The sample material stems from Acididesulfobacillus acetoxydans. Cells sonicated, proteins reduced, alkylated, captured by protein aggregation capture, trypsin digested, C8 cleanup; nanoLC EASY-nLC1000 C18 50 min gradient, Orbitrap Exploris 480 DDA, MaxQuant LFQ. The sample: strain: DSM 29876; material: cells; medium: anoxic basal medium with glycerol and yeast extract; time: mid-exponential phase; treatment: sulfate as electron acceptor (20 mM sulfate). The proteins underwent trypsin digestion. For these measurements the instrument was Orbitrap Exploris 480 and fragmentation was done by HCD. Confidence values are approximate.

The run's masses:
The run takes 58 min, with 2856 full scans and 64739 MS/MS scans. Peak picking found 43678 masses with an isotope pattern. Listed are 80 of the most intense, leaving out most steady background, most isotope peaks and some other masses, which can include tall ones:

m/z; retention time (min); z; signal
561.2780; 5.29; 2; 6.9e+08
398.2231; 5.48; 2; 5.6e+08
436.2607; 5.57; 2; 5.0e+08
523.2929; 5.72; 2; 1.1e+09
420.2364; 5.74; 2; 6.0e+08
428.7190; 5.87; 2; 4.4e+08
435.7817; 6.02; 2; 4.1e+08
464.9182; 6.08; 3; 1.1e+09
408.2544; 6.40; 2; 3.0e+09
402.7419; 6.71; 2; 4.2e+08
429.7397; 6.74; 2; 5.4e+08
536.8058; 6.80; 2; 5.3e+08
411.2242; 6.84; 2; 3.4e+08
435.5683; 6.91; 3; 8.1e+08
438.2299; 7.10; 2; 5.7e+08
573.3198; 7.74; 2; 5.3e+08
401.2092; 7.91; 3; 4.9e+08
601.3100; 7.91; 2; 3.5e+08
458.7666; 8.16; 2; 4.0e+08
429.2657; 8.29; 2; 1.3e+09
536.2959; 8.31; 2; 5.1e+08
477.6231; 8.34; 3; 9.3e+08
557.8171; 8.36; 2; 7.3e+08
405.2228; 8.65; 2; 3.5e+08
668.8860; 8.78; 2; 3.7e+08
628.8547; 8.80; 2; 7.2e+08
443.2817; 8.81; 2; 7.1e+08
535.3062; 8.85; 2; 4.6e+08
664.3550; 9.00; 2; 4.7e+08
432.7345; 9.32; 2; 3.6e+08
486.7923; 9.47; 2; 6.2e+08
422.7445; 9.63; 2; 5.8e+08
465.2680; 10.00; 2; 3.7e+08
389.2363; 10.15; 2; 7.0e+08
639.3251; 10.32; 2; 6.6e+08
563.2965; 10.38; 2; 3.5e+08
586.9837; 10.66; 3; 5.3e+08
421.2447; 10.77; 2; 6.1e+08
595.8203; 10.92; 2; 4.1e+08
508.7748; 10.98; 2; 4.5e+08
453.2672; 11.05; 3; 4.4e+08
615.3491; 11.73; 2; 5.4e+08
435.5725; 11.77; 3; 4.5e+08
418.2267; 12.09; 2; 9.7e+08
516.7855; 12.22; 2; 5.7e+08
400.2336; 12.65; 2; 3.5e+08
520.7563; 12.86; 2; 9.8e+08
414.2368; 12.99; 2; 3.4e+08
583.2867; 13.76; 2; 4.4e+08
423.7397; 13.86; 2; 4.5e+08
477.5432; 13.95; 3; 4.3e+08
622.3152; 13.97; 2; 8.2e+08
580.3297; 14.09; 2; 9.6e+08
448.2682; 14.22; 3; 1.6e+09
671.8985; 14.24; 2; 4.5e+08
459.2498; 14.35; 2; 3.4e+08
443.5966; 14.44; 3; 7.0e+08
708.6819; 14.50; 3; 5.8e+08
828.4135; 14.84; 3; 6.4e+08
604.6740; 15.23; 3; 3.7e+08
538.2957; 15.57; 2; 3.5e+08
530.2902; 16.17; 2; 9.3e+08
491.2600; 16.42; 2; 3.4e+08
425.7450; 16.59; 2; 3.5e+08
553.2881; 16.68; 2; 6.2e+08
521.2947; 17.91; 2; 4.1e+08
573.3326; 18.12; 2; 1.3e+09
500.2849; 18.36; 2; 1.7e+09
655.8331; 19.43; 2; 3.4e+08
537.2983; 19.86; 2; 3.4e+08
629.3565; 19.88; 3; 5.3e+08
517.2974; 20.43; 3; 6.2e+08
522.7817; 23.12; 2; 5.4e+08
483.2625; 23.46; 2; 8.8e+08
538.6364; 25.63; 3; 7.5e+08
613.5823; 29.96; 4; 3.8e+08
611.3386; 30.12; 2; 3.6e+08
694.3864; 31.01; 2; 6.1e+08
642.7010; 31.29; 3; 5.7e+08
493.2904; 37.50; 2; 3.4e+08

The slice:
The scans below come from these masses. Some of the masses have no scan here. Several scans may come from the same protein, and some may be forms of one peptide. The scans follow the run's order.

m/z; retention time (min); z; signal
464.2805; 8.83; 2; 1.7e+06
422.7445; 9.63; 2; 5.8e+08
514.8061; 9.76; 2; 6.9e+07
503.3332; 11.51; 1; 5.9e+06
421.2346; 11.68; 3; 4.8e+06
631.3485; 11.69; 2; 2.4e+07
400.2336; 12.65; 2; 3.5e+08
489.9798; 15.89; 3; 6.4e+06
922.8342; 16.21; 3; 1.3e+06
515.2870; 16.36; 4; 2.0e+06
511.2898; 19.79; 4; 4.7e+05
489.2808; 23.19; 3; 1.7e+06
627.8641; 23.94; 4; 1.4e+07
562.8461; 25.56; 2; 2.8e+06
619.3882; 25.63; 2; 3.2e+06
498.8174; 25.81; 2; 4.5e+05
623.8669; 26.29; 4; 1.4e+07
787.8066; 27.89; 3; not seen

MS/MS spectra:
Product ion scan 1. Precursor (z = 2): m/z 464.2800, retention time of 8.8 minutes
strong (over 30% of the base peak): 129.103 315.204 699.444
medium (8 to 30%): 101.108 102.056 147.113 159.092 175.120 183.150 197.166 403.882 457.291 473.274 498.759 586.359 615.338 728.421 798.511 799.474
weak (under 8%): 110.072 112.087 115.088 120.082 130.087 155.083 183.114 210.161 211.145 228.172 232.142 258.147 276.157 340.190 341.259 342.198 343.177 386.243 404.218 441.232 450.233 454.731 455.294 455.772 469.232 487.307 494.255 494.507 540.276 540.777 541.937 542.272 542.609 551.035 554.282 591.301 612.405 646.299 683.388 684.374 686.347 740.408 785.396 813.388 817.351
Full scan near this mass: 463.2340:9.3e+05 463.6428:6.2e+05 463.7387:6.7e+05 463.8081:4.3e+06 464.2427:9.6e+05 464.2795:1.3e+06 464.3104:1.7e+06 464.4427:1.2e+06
Candidate peptides:
#1 KALPLEEK, favoured, 70%
Peak identities: a1 at 101.108, immonium E at 102.056, y1-H2O at 129.103, y1-NH3 at 130.087, y1 at 147.113, b2-NH3 at 183.114, y2-H2O at 258.147, y2 at 276.157, precursor-NH3++ at 455.772, y5 at 615.338, y6 at 728.421

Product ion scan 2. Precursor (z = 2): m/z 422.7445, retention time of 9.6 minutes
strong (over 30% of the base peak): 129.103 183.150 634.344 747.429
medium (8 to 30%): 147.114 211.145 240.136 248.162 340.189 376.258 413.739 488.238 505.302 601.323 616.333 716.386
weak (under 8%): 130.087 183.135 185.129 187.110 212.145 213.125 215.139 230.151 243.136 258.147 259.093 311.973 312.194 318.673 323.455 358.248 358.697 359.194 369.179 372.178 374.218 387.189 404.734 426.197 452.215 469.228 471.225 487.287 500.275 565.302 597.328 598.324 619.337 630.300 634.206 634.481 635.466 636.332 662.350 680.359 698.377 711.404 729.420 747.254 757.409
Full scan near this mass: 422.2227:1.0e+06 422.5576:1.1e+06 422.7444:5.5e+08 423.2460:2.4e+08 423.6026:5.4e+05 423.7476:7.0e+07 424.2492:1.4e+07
Candidate peptides:
#1 PLEEKTK, secure, 99%
Peak identities: y1-H2O at 129.103, y1-NH3 at 130.087, y1 at 147.114, a2 at 183.150, b2 at 211.145, LE-CO internal at 215.139, y2-H2O at 230.151, EK-H2O internal at 240.136, LE internal at 243.136, y2 at 248.162, EK internal at 258.147, EE internal at 259.093, a3 at 312.194, b3 at 340.189, y3-H2O at 358.248, EKT internal at 359.194, EEK-H2O internal at 369.179, LEE internal at 372.178, y6++ at 374.218, y3 at 376.258, EEK internal at 387.189, precursor-H2O++ at 413.739, b4 at 469.228, y4-H2O at 487.287, EEKT internal at 488.238, LEEK internal at 500.275, y4 at 505.302, b5 at 597.328, y5-H2O at 616.333, y5 at 634.344, b6-H2O at 680.359, b6 at 698.377, y6-H2O at 729.420, y6 at 747.429

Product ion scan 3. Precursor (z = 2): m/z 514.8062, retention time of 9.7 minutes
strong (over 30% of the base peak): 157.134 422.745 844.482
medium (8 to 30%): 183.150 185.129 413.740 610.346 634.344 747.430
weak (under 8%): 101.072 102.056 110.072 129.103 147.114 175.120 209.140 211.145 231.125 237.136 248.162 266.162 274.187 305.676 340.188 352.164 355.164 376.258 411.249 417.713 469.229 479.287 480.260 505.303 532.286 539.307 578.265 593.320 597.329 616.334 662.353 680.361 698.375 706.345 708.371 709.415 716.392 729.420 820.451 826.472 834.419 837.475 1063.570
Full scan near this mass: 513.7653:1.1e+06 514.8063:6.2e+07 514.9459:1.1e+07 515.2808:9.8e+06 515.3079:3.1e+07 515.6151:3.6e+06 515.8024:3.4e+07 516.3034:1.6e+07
Relative to scan 2, this peptide measures about 184.12 Da heavier. Shared peaks include that scan's y1, y2, y3, y4, y5 and y6.
Candidate peptides:
#1 ALPLEEKTK, secure, 99%
Peak identities: immonium E at 102.056, y1-H2O at 129.103, y1 at 147.114, a2 at 157.134, LP-CO internal at 183.150, b2 at 185.129, LP internal at 211.145, y2 at 248.162, PLE internal at 340.188, y3 at 376.258, y7-H2O++ at 413.740, y7++ at 422.745, PLEE internal at 469.229, y8++ at 479.287, y4 at 505.303, PLEEK internal at 597.329, y5-H2O at 616.334, y5 at 634.344, PLEEKT internal at 698.375, y6-H2O at 729.420, y6 at 747.430, y7-H2O at 826.472, y7 at 844.482
Probably mixed in: KHVDPEQVAQHVR/3 at m/z 514.95, with y1 at 175.120, b2 at 266.162, y2 at 274.187, y3 at 411.249, b4 at 480.260, y4 at 539.307, y5 at 610.346, y6 at 709.415, b7 at 834.419, y7 at 837.475, y9 at 1063.570

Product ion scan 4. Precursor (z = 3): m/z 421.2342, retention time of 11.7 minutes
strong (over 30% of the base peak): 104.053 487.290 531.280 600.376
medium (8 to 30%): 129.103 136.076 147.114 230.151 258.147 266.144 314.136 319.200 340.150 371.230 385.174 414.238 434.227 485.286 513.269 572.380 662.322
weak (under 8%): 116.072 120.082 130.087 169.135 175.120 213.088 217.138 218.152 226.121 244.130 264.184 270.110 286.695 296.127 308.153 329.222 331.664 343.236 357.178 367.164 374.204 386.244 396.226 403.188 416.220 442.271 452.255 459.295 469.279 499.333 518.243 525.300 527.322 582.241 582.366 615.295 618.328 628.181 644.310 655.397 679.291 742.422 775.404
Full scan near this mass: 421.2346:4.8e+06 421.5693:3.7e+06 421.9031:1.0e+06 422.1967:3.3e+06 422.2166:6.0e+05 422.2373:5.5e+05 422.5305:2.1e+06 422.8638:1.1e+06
Candidate peptides:
#1 TKSGIIMPDTAK, secure, 99%
Peak identities: immonium M at 104.053, y1-H2O at 129.103, y1-NH3 at 130.087, y1 at 147.114, PD internal at 213.088, y2 at 218.152, b2 at 230.151, SGI internal at 258.147, y5++ at 266.144, PDT-H2O internal at 296.127, PDT internal at 314.136, y3 at 319.200, y6++ at 331.664, b4-NH3 at 357.178, SGII internal at 371.230, b4 at 374.204, PDTA internal at 385.174, KSGI internal at 386.244, y4-H2O at 416.220, y4 at 434.227, a5 at 459.295, b5-H2O at 469.279, b5 at 487.290, y5-H2O at 513.269, y5 at 531.280, a6 at 572.380, b6-H2O at 582.366, b6 at 600.376, y6-H2O at 644.310, y6 at 662.322, y7 at 775.404

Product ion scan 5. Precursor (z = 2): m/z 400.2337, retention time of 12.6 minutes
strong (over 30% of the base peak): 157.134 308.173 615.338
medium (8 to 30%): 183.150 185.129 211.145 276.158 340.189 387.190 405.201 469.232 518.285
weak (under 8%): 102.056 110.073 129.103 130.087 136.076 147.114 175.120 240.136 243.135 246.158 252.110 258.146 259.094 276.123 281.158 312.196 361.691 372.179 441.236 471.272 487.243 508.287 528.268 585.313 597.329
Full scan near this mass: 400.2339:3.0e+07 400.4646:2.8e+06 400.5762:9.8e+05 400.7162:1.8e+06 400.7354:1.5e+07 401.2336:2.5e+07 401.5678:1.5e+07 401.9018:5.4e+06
Against scan 3, the neutral mass is about 229.14 Da lighter. The peaks in common include scan 3's b2 and y1. Shifted by that mass, divided by the ion's charge: scan 3's y4 to 276.158 (y2 here), y5 to 405.201 (y3 here), y6 to 518.285 (y4 here), y7 to 615.338 (y5 here), y7++ to 308.173 (y5++ here).
Candidate peptides:
#1 ALPLEEK, secure, 99%
Peak identities: immonium E at 102.056, y1-H2O at 129.103, y1-NH3 at 130.087, y1 at 147.114, a2 at 157.134, LP-CO internal at 183.150, b2 at 185.129, LP internal at 211.145, LE internal at 243.135, y2-H2O at 258.146, EE internal at 259.094, y2 at 276.158, y5++ at 308.173, PLE internal at 340.189, LEE internal at 372.179, y3-H2O at 387.190, y3 at 405.201, PLEE internal at 469.232, y4 at 518.285, y5-H2O at 597.329, y5 at 615.338

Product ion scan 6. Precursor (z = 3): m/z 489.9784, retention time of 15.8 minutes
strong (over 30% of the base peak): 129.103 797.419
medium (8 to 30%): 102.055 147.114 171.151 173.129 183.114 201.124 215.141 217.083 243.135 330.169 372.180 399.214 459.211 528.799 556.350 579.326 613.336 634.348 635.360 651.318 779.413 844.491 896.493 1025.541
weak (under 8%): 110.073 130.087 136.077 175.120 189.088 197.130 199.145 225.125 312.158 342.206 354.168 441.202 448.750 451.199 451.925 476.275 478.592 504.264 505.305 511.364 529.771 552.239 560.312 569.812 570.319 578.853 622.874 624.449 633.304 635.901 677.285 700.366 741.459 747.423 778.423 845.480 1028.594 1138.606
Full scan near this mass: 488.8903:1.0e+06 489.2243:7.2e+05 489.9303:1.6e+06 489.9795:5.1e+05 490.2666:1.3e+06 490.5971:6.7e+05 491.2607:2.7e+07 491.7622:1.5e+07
Against scan 3, this peptide measures about 439.32 Da heavier. The peaks in common include scan 3's y1, y4, y5, y6 and y7. Shifted by that mass: scan 3's b2 to 624.449 (b6 here).
Candidate peptides:
#1 VVIKALPLEEKTK, probable, 90%
Peak identities: immonium E at 102.055, y1-H2O at 129.103, y1-NH3 at 130.087, y1 at 147.114, a2 at 171.151, b2 at 199.145, y4 at 505.305, b5 at 511.364, y10++ at 578.853, b6 at 624.449, y5 at 634.348, y6 at 747.423, y7 at 844.491, y9 at 1028.594
Probably mixed in: LSELEVPSHETVK/3 at m/z 489.93, with b2 at 201.124, b3 at 330.169, y4 at 476.275, y5 at 613.336, y6 at 700.366, y7 at 797.419, y8 at 896.493

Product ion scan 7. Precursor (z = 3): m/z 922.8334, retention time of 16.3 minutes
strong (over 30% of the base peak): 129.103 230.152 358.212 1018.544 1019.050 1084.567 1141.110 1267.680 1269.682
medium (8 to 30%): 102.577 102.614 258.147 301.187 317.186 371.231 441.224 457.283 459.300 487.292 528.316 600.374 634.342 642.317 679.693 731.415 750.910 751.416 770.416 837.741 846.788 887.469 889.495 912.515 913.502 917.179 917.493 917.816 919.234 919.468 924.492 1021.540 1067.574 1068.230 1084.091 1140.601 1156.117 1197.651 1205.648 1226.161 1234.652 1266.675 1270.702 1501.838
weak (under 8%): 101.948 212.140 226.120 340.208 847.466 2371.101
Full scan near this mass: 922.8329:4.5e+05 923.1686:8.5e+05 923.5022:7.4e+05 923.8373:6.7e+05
Compared with scan 4, the neutral mass is about 1504.80 Da heavier. The peaks in common include scan 4's b2, b5 and b6. Moved by the same mass, divided by the ion's charge: scan 4's y5++ to 1018.544 (y20++ here).
Candidate peptides:
#1 TKSGIIMPDTAKEKPQEGEVVAVGPGK, probable, 90%
Peak identities: y1-H2O at 129.103, b2-H2O at 212.140, b2 at 230.152, SGI internal at 258.147, y3 at 301.187, b3 at 317.186, y4 at 358.212, SGII internal at 371.231, y5 at 457.283, b5 at 487.292, y6 at 528.316, b6 at 600.374, PDTAKE internal at 642.317, b7 at 731.415, b14++ at 750.910, y10 at 912.515, b17-NH3++ at 919.468, y20++ at 1018.544, y22++ at 1140.601, y13 at 1266.675, y13 iso1 at 1267.680

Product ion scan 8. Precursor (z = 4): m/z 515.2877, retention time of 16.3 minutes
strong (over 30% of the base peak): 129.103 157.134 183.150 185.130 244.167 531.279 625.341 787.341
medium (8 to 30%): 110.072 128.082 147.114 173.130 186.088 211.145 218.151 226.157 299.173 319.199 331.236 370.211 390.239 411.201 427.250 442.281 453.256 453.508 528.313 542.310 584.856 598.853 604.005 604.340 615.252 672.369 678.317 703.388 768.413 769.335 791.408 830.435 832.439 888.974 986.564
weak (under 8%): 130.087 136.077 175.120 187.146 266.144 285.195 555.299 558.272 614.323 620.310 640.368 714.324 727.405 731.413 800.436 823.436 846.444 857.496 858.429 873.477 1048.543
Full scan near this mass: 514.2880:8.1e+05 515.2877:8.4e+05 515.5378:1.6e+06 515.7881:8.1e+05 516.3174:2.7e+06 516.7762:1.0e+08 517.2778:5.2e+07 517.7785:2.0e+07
Against scan 4, the neutral mass is about 796.44 Da heavier. Recurring here: scan 4's y1, y2, y3, y5 and y5++.
Candidate peptides:
#1 ALPLEEKTKSGIIM[Oxidation]PDTAK, secure, 99%
Peak identities: y1-H2O at 129.103, y1-NH3 at 130.087, y1 at 147.114, a2 at 157.134, b2 at 185.130, y2 at 218.151, y5++ at 266.144, y3 at 319.199, y5 at 531.279, b15+++ at 542.310, y15+++ at 555.299, y6-CH4SO at 614.323, y17+++ at 625.341, y6 at 678.317, y13++ at 703.388, y7-CH4SO at 727.405, y7 at 791.408, y15-CH4SO++ at 800.436, y15-H2O++ at 823.436, y15++ at 832.439, y16++ at 888.974, y10 at 1048.543

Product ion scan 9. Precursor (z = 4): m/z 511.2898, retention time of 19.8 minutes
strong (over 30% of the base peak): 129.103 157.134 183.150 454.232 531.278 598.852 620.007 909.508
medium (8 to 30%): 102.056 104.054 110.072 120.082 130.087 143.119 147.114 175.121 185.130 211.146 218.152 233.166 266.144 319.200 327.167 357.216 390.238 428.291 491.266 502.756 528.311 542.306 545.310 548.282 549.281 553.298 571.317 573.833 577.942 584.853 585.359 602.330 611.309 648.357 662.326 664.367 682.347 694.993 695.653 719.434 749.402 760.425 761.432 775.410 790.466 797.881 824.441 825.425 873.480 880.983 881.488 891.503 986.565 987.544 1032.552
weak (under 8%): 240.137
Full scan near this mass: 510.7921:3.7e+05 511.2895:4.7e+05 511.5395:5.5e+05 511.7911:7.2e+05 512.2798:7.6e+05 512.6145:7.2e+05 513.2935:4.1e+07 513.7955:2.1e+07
Compared with scan 8, the neutral mass is about 15.99 Da lighter. Shared peaks include that scan's b2, y1, y2, y3, y5 and y5++. Shifted by that mass, divided by the ion's charge: scan 8's y6 to 662.326, y7 to 775.410, y10 to 1032.552, y15++ to 824.441, y16++ to 880.983.
Candidate peptides:
#1 ALPLEEKTKSGIIMPDTAK, secure, 99%
Peak identities: immonium E at 102.056, immonium M at 104.054, y1-H2O at 129.103, y1-NH3 at 130.087, y1 at 147.114, a2 at 157.134, b2 at 185.130, y2 at 218.152, y5++ at 266.144, y3 at 319.200, y5 at 531.278, y17+++ at 620.007, y6 at 662.326, y7 at 775.410, y15++ at 824.441, y16++ at 880.983, y16++ iso1 at 881.488, y10 at 1032.552

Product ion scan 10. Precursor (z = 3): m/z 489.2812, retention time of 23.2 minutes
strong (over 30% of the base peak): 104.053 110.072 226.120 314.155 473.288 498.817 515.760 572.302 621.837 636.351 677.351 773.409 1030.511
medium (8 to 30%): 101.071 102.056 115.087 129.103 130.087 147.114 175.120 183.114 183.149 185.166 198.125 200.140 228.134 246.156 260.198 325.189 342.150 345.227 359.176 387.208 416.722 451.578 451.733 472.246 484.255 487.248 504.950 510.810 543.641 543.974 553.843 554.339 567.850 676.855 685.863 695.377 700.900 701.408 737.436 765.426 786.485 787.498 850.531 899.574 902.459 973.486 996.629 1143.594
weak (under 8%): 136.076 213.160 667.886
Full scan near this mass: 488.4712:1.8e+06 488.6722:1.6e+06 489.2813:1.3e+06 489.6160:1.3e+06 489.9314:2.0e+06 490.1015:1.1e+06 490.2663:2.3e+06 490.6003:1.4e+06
Candidate peptides:
#1 MNIQ[Ammonia-loss]PLGDRVVIK, favoured, 80%
#2 MN[Ammonia-loss]IQPLGDRVVIK, outside chance, 5%
Peak identities, assuming the first: immonium M at 104.053, y1-H2O at 129.103, y1-NH3 at 130.087, y1 at 147.114, y2 at 260.198, b3-NH3 at 342.150, b3 at 359.176, y9++ at 498.817, y10++ at 554.339, y7 at 786.485, y8 at 899.574, y9 at 996.629

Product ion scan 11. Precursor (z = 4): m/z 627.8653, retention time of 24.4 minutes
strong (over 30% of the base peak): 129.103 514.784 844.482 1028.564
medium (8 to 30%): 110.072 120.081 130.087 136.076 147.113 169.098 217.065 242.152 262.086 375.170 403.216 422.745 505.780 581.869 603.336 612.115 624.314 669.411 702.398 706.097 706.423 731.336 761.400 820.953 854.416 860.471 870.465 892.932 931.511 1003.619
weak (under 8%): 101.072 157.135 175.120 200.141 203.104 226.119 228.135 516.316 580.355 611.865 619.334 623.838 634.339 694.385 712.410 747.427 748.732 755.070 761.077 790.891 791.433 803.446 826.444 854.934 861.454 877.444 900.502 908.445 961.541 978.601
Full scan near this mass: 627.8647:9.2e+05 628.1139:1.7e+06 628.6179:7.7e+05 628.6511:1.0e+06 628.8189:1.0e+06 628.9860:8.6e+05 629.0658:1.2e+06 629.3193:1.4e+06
Relative to scan 6, the neutral mass is about 1040.52 Da heavier. The peaks in common include scan 6's y1, y5, y6 and y7.
Candidate peptides:
#1 M[Oxidation]NIQPLGDRVVIKALPLEEKTK, probable, 90%
Peak identities: immonium Q at 101.072, y1-H2O at 129.103, y1-NH3 at 130.087, y1 at 147.113, b2 at 262.086, b3 at 375.170, y7++ at 422.745, y15+++ at 580.355, precursor-CH4SO++++ at 611.865, precursor-CH4SO++++ iso1 at 612.115, y5 at 634.339, y18+++ at 669.411, y6 at 747.427, y7 at 844.482
Probably mixed in: GGIPAGTVSIPMR/2 at m/z 628.34, with y1 at 175.120, b3 at 228.135, y3 at 403.216, y6 at 702.398, y7 at 803.446, y8 at 860.471, y9 at 931.511, y10 at 1028.564

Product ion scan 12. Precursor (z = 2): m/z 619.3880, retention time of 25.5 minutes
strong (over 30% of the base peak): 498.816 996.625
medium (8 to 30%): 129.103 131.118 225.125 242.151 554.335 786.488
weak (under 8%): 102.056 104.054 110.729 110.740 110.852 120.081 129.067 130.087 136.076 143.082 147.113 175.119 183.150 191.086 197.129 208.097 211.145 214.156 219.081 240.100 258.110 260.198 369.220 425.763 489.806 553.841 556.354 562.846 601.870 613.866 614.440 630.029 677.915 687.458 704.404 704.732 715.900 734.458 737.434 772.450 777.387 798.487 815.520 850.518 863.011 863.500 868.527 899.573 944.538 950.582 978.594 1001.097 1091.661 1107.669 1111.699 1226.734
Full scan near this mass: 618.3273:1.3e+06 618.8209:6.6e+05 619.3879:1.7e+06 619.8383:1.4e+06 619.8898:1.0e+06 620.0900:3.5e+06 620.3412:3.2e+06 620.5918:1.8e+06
Candidate peptides:
#1 IQPLGDRVVIK, secure, 99%
Peak identities: y1-H2O at 129.103, y1-NH3 at 130.087, y1 at 147.113, PL-CO internal at 183.150, PL internal at 211.145, a2 at 214.156, b2-NH3 at 225.125, b2 at 242.151, y2 at 260.198, y9-H2O++ at 489.806, y9++ at 498.816, y10-H2O++ at 553.841, y10-NH3++ at 554.335, y10++ at 562.846, y5 at 614.440, y7 at 786.488, y8 at 899.573, y9 at 996.625, b10 at 1091.661

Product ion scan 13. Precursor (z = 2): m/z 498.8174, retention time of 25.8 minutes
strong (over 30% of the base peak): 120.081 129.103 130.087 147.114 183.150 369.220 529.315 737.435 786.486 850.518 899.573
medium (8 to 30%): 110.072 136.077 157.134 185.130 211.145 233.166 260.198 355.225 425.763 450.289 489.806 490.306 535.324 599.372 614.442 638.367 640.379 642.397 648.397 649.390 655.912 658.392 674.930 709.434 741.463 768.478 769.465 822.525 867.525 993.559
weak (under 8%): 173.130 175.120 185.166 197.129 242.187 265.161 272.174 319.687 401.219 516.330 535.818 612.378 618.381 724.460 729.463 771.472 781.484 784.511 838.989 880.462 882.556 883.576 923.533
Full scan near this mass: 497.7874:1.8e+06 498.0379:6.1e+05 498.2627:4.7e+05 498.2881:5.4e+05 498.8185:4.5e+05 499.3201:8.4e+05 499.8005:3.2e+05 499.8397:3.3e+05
Compared with scan 12, this peptide measures about 241.14 Da lighter. The peaks in common include scan 12's y1, y2, y5, y7 and y8. Shifted by that mass: scan 12's b10 to 850.518 (b8 here).
Candidate peptides:
#1 PLGDRVVIK, secure, 99%
Peak identities: y1-H2O at 129.103, y1-NH3 at 130.087, y1 at 147.114, a2 at 183.150, b2 at 211.145, y2-H2O at 242.187, y2 at 260.198, b6++ at 319.687, b7++ at 369.220, b8++ at 425.763, y8++ at 450.289, precursor-H2O++ at 489.806, precursor-NH3++ at 490.306, y5 at 614.442, b6 at 638.367, a7 at 709.434, y6 at 729.463, b7 at 737.435, y7-H2O at 768.478, y7-NH3 at 769.465, y7 at 786.486, a8 at 822.525, b8 at 850.518, y8 at 899.573

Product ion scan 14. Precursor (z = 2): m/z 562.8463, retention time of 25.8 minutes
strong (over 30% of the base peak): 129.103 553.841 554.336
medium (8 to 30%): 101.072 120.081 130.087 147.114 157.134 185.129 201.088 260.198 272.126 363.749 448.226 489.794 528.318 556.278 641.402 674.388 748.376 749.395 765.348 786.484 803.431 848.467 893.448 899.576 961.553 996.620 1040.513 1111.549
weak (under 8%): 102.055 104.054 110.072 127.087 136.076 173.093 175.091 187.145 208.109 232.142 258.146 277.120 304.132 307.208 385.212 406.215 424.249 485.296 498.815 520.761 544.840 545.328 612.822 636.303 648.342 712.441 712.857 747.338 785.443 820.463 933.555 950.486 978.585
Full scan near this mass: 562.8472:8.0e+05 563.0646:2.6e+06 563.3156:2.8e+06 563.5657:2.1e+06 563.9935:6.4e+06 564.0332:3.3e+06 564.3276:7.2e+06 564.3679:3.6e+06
Compared with scan 12, the neutral mass is about 113.08 Da lighter. Shared peaks include that scan's y1, y2, y7, y8, y9 and y9++. Shifted by that mass: scan 12's b10 to 978.585 (b9 here).
Candidate peptides:
#1 QPLGDRVVIK, secure, 99%
Peak identities: a1 at 101.072, y1-H2O at 129.103, y1-NH3 at 130.087, y1 at 147.114, b2-H2O at 208.109, y2 at 260.198, b8-H2O++ at 424.249, b9++ at 489.794, y9++ at 498.815, precursor-H2O++ at 553.841, precursor-NH3++ at 554.336, y6-NH3 at 712.441, b7-NH3 at 749.395, y7 at 786.484, b8-NH3 at 848.467, y8 at 899.576, b9-NH3 at 961.553, b9 at 978.585, y9 at 996.620

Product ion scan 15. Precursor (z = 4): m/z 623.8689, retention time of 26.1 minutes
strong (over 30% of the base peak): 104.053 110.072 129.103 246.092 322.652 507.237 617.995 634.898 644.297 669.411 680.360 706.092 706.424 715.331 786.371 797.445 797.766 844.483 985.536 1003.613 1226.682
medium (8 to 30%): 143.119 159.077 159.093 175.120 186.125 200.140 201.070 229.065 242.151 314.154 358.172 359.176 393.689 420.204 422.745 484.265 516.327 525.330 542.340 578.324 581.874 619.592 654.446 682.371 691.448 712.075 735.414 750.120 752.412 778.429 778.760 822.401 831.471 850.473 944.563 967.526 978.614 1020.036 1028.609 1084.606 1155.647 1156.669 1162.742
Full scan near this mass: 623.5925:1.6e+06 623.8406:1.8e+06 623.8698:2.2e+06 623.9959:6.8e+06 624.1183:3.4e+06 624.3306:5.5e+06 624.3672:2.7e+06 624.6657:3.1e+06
Against scan 11, the neutral mass is about 15.99 Da lighter. The peaks in common include that scan's y7, y7++ and y18+++. Moved by the same mass: scan 11's b3 to 359.176.
Candidate peptides:
#1 MNIQPLGDRVVIKALPLEEKTK, uncertain, 60%
Peak identities: immonium M at 104.053, y1-H2O at 129.103, b2-NH3 at 229.065, b2 at 246.092, b3 at 359.176, y7++ at 422.745, y18+++ at 669.411, y7 at 844.483, y18++ at 1003.613, y9 at 1028.609
Probably mixed in: GLLERIDTSVAAHSGMGR/3 at m/z 624.00, with y1 at 175.120, y4 at 420.204, y5 at 507.237, y6 at 644.297, y7 at 715.331, y8 at 786.371, b9 at 985.536, b10 at 1084.606, b11 at 1155.647, b12 at 1226.682

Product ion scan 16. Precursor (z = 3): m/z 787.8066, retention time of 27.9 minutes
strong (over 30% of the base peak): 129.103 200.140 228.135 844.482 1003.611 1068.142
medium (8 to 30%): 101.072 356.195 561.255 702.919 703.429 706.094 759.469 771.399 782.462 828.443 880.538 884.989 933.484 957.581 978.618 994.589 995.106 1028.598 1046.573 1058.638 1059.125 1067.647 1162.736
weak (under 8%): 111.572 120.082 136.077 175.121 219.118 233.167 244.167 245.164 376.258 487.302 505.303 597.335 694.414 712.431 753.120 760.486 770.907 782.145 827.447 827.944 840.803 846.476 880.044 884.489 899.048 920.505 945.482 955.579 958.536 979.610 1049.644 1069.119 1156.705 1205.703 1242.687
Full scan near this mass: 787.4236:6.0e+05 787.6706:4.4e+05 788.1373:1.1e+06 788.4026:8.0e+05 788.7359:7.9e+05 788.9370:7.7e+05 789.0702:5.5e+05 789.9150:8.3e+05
Compared with scan 6, the neutral mass is about 893.48 Da heavier. Recurring here: that scan's y4, y7 and y9.
Candidate peptides:
#1 NIQPLGDRVVIKALPLEEKTK, probable, 90%
Peak identities: immonium Q at 101.072, y1-H2O at 129.103, a2 at 200.140, b2 at 228.135, b3 at 356.195, y3 at 376.258, y4 at 505.303, b13-NH3++ at 694.414, b13++ at 702.919, b14++ at 759.469, precursor-NH3+++ at 782.145, y7-NH3 at 827.447, y7 at 844.482, y8 at 957.581, y18-H2O++ at 994.589, y18-NH3++ at 995.106, y18++ at 1003.611, y9 at 1028.598, y19-H2O++ at 1058.638, y19-NH3++ at 1059.125, y19++ at 1067.647, y19++ iso1 at 1068.142, y10 at 1156.705, b11 at 1205.703
Probably mixed in: M[Oxidation]VNIAMHGHNPVLSEMVVAAAR/3 at m/z 788.40, with y1 at 175.121, y5 at 487.302, y9 at 933.484, y10 at 1046.573, y12 at 1242.687

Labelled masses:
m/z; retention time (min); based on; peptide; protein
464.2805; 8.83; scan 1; KALPLEEK (uncertain); groES, if the peptide is right
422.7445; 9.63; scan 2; PLEEKTK; groES
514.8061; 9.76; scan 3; ALPLEEKTK; groES
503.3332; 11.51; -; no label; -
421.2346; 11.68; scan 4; TKSGIIMPDTAK; groES
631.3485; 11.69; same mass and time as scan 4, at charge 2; TKSGIIMPDTAK; groES
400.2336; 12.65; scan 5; ALPLEEK; groES
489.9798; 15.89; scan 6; VVIKALPLEEKTK; groES
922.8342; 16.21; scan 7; TKSGIIMPDTAKEKPQEGEVVAVGPGK; groES
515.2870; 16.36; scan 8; ALPLEEKTKSGIIM[Oxidation]PDTAK; groES
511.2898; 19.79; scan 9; ALPLEEKTKSGIIMPDTAK; groES
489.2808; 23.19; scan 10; MNIQ[Ammonia-loss]PLGDRVVIK (site uncertain); groES
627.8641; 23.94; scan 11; M[Oxidation]NIQPLGDRVVIKALPLEEKTK; groES
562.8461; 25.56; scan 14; QPLGDRVVIK; groES
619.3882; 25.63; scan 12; IQPLGDRVVIK; groES
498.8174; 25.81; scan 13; PLGDRVVIK; groES
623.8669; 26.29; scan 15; MNIQPLGDRVVIKALPLEEKTK (uncertain); groES, if the peptide is right
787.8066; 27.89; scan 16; NIQPLGDRVVIKALPLEEKTK; groES

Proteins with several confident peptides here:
- Scans 2, 3, 4, 5, 6, 7, 8, 9, 10, 11, 12, 13, 14 and 16: 13 peptides of Co-chaperonin GroES (groES, A0A8S0XB40). These scans cover residues 1-47 of its 94 residues. Scans 1 and 15 may belong here too.